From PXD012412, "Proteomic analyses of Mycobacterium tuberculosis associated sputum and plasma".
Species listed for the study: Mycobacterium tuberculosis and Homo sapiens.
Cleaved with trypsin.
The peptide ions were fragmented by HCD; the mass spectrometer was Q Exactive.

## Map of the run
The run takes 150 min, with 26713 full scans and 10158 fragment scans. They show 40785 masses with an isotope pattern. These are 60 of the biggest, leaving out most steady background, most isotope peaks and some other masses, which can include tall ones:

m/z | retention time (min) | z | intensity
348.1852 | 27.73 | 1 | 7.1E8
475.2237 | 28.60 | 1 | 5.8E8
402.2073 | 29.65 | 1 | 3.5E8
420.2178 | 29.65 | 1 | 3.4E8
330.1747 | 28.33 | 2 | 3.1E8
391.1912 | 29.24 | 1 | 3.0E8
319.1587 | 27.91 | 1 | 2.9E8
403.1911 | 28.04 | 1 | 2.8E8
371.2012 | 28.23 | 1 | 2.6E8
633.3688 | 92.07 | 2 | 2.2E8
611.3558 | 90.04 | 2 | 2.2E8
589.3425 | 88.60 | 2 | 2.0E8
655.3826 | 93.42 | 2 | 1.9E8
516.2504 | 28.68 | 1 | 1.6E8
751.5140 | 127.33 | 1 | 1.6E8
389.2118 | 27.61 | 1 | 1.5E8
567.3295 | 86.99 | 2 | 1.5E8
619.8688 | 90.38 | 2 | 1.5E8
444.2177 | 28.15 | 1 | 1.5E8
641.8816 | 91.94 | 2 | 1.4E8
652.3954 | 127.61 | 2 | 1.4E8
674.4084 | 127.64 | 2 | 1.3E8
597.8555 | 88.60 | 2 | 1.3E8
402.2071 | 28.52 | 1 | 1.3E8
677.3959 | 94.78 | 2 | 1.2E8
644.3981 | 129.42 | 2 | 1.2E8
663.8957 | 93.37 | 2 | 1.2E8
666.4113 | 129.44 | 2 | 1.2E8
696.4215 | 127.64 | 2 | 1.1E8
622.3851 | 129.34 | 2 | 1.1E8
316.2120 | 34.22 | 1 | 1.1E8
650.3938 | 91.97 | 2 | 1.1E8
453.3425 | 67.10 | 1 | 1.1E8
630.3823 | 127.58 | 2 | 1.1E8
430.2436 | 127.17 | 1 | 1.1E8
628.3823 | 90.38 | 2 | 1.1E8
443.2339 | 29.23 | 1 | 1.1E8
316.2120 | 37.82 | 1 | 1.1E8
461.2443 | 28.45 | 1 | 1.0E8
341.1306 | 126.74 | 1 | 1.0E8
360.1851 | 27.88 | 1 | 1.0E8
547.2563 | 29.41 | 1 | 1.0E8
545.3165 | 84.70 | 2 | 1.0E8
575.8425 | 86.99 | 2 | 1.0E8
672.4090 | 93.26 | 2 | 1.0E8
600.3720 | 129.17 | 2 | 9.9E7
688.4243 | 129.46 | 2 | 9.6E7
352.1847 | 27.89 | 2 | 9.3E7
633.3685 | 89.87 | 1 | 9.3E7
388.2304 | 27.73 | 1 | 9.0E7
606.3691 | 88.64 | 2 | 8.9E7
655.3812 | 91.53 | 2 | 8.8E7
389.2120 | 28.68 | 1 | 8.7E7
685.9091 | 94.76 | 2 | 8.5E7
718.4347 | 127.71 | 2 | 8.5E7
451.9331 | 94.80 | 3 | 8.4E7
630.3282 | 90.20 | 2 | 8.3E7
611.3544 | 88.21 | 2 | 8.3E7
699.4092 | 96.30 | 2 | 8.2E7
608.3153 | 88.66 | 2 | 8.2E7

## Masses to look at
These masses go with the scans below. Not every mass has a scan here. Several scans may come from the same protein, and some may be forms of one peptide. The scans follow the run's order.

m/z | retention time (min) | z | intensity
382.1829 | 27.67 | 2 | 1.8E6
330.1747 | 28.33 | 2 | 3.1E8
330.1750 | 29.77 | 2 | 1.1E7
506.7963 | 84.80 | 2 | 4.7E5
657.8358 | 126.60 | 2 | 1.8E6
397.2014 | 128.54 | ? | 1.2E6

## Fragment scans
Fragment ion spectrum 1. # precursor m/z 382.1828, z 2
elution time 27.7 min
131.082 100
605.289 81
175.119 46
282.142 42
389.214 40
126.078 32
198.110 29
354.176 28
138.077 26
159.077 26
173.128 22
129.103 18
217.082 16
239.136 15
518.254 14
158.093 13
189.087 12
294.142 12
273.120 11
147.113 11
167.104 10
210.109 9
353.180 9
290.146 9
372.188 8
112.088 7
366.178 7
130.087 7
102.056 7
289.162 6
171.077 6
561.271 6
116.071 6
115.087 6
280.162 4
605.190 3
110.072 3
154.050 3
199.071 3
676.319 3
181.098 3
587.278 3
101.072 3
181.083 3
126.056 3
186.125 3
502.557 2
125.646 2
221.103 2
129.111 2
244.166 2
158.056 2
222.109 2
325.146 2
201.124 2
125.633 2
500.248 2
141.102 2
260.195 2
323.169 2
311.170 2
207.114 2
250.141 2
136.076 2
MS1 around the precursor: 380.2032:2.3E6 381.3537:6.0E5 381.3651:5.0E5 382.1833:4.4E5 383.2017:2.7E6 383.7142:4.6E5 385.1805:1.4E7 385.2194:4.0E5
Matched peaks: 175.12 [y1], 290.15 [y2], 389.21 [y3], 518.25 [y4], 605.29 [y5], 159.08 [b2], 158.09 [y1-NH3], 273.12 [y2-NH3], 372.19 [y3-NH3], 500.25 [y4-H2O], 587.28 [y5-H2O], 294.14 [y5-H2O++], 131.08 [a2], 189.09 [SE-CO internal], 199.07 [SE-H2O internal], 217.08 [SE internal], 102.06 [Imm-E], 112.09 [Imm-R-NH3]
Proposed sequence: ASSEVDR (confidence 0.70) or SASEVDR (confidence 0.15)

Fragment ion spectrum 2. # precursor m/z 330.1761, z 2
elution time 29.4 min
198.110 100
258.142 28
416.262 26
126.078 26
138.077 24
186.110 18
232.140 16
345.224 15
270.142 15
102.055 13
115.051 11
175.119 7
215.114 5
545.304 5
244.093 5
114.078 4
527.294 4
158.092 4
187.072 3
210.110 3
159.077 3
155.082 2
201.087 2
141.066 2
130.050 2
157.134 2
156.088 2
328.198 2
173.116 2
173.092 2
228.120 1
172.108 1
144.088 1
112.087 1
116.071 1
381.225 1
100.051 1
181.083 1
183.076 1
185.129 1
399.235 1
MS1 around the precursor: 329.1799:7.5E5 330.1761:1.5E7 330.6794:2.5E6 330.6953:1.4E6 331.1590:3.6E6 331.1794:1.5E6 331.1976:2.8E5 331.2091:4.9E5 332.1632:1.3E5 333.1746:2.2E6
Matched peaks: 175.12 [y1], 232.14 [y2], 345.22 [y3], 416.26 [y4], 545.30 [y5], 115.05 [b2], 244.09 [b3], 158.09 [y1-NH3], 215.11 [y2-NH3], 328.20 [y3-NH3], 399.24 [y4-NH3], 527.29 [y5-H2O], 102.06 [Imm-E], 112.09 [Imm-R-NH3]
Proposed sequence: GGEALGR (confidence 0.99)
Protein: Hemoglobin subunit beta (HBB, P68871) (or a close relative)

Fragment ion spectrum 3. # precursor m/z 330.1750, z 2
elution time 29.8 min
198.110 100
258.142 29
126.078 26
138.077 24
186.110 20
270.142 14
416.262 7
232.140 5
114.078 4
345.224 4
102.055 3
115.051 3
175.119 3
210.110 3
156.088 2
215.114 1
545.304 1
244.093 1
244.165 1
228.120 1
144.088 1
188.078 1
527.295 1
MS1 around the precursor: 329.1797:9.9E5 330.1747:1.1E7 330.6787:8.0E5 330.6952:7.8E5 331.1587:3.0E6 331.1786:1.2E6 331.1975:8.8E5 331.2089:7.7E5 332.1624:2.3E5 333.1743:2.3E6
The same precursor as scan 2 and at about the same time. Shared peaks include that scan's b2, b3, y1, y2, y3, y4 and y5.
Matched peaks: 175.12 [y1], 232.14 [y2], 345.22 [y3], 416.26 [y4], 545.30 [y5], 115.05 [b2], 244.09 [b3], 215.11 [y2-NH3], 527.30 [y5-H2O], 102.06 [Imm-E]
Proposed sequence: GGEALGR (confidence 0.90)
Protein: Hemoglobin subunit beta (HBB, P68871) (or a close relative)

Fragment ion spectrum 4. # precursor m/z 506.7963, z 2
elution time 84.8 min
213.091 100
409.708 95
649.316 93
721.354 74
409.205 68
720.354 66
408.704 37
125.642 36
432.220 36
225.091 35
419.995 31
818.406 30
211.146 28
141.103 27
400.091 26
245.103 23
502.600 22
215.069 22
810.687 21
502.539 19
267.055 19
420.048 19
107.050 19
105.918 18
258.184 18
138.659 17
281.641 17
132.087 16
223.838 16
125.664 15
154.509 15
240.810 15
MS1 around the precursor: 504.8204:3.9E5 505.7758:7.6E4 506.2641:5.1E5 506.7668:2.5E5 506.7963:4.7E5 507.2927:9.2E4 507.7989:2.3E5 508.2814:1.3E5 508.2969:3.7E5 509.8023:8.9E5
Matched peaks: -
Proposed sequence: no confident match

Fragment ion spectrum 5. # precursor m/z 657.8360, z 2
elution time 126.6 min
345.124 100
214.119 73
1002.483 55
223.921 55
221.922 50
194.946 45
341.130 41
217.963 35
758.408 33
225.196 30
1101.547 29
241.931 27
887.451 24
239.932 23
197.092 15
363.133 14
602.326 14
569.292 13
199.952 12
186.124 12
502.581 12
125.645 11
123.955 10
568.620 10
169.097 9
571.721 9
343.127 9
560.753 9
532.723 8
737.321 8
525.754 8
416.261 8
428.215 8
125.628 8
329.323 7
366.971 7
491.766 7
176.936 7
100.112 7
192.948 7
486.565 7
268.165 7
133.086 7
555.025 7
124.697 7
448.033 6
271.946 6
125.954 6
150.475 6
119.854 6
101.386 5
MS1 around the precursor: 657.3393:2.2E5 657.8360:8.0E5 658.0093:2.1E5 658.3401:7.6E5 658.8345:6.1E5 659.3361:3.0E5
Matched peaks: 416.26 [y4], 602.33 [y6], 758.41 [y8], 887.45 [y9], 1002.48 [y10], 1101.55 [y11], 214.12 [b2], 428.22 [b4], 197.09 [b2-NH3], 186.12 [a2]
Proposed sequence: VNVDEVGGEALGR (confidence 0.99)
Protein: Hemoglobin subunit beta (HBB, P68871) (or a close relative)

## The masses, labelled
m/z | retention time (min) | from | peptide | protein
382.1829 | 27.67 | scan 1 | ASSEVDR (uncertain) | -
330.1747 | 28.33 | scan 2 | GGEALGR | HBB (or a close relative)
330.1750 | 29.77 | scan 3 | GGEALGR | HBB (or a close relative)
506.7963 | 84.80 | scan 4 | no label | -
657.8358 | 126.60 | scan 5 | VNVDEVGGEALGR | HBB (or a close relative)
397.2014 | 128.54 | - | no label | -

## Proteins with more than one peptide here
- Scans 2, 3 and 5: 2 peptides of Hemoglobin subunit beta (HBB, P68871). These scans cover residues 19-31 of its 147 residues. 1 of the peptides could also come from a close relative.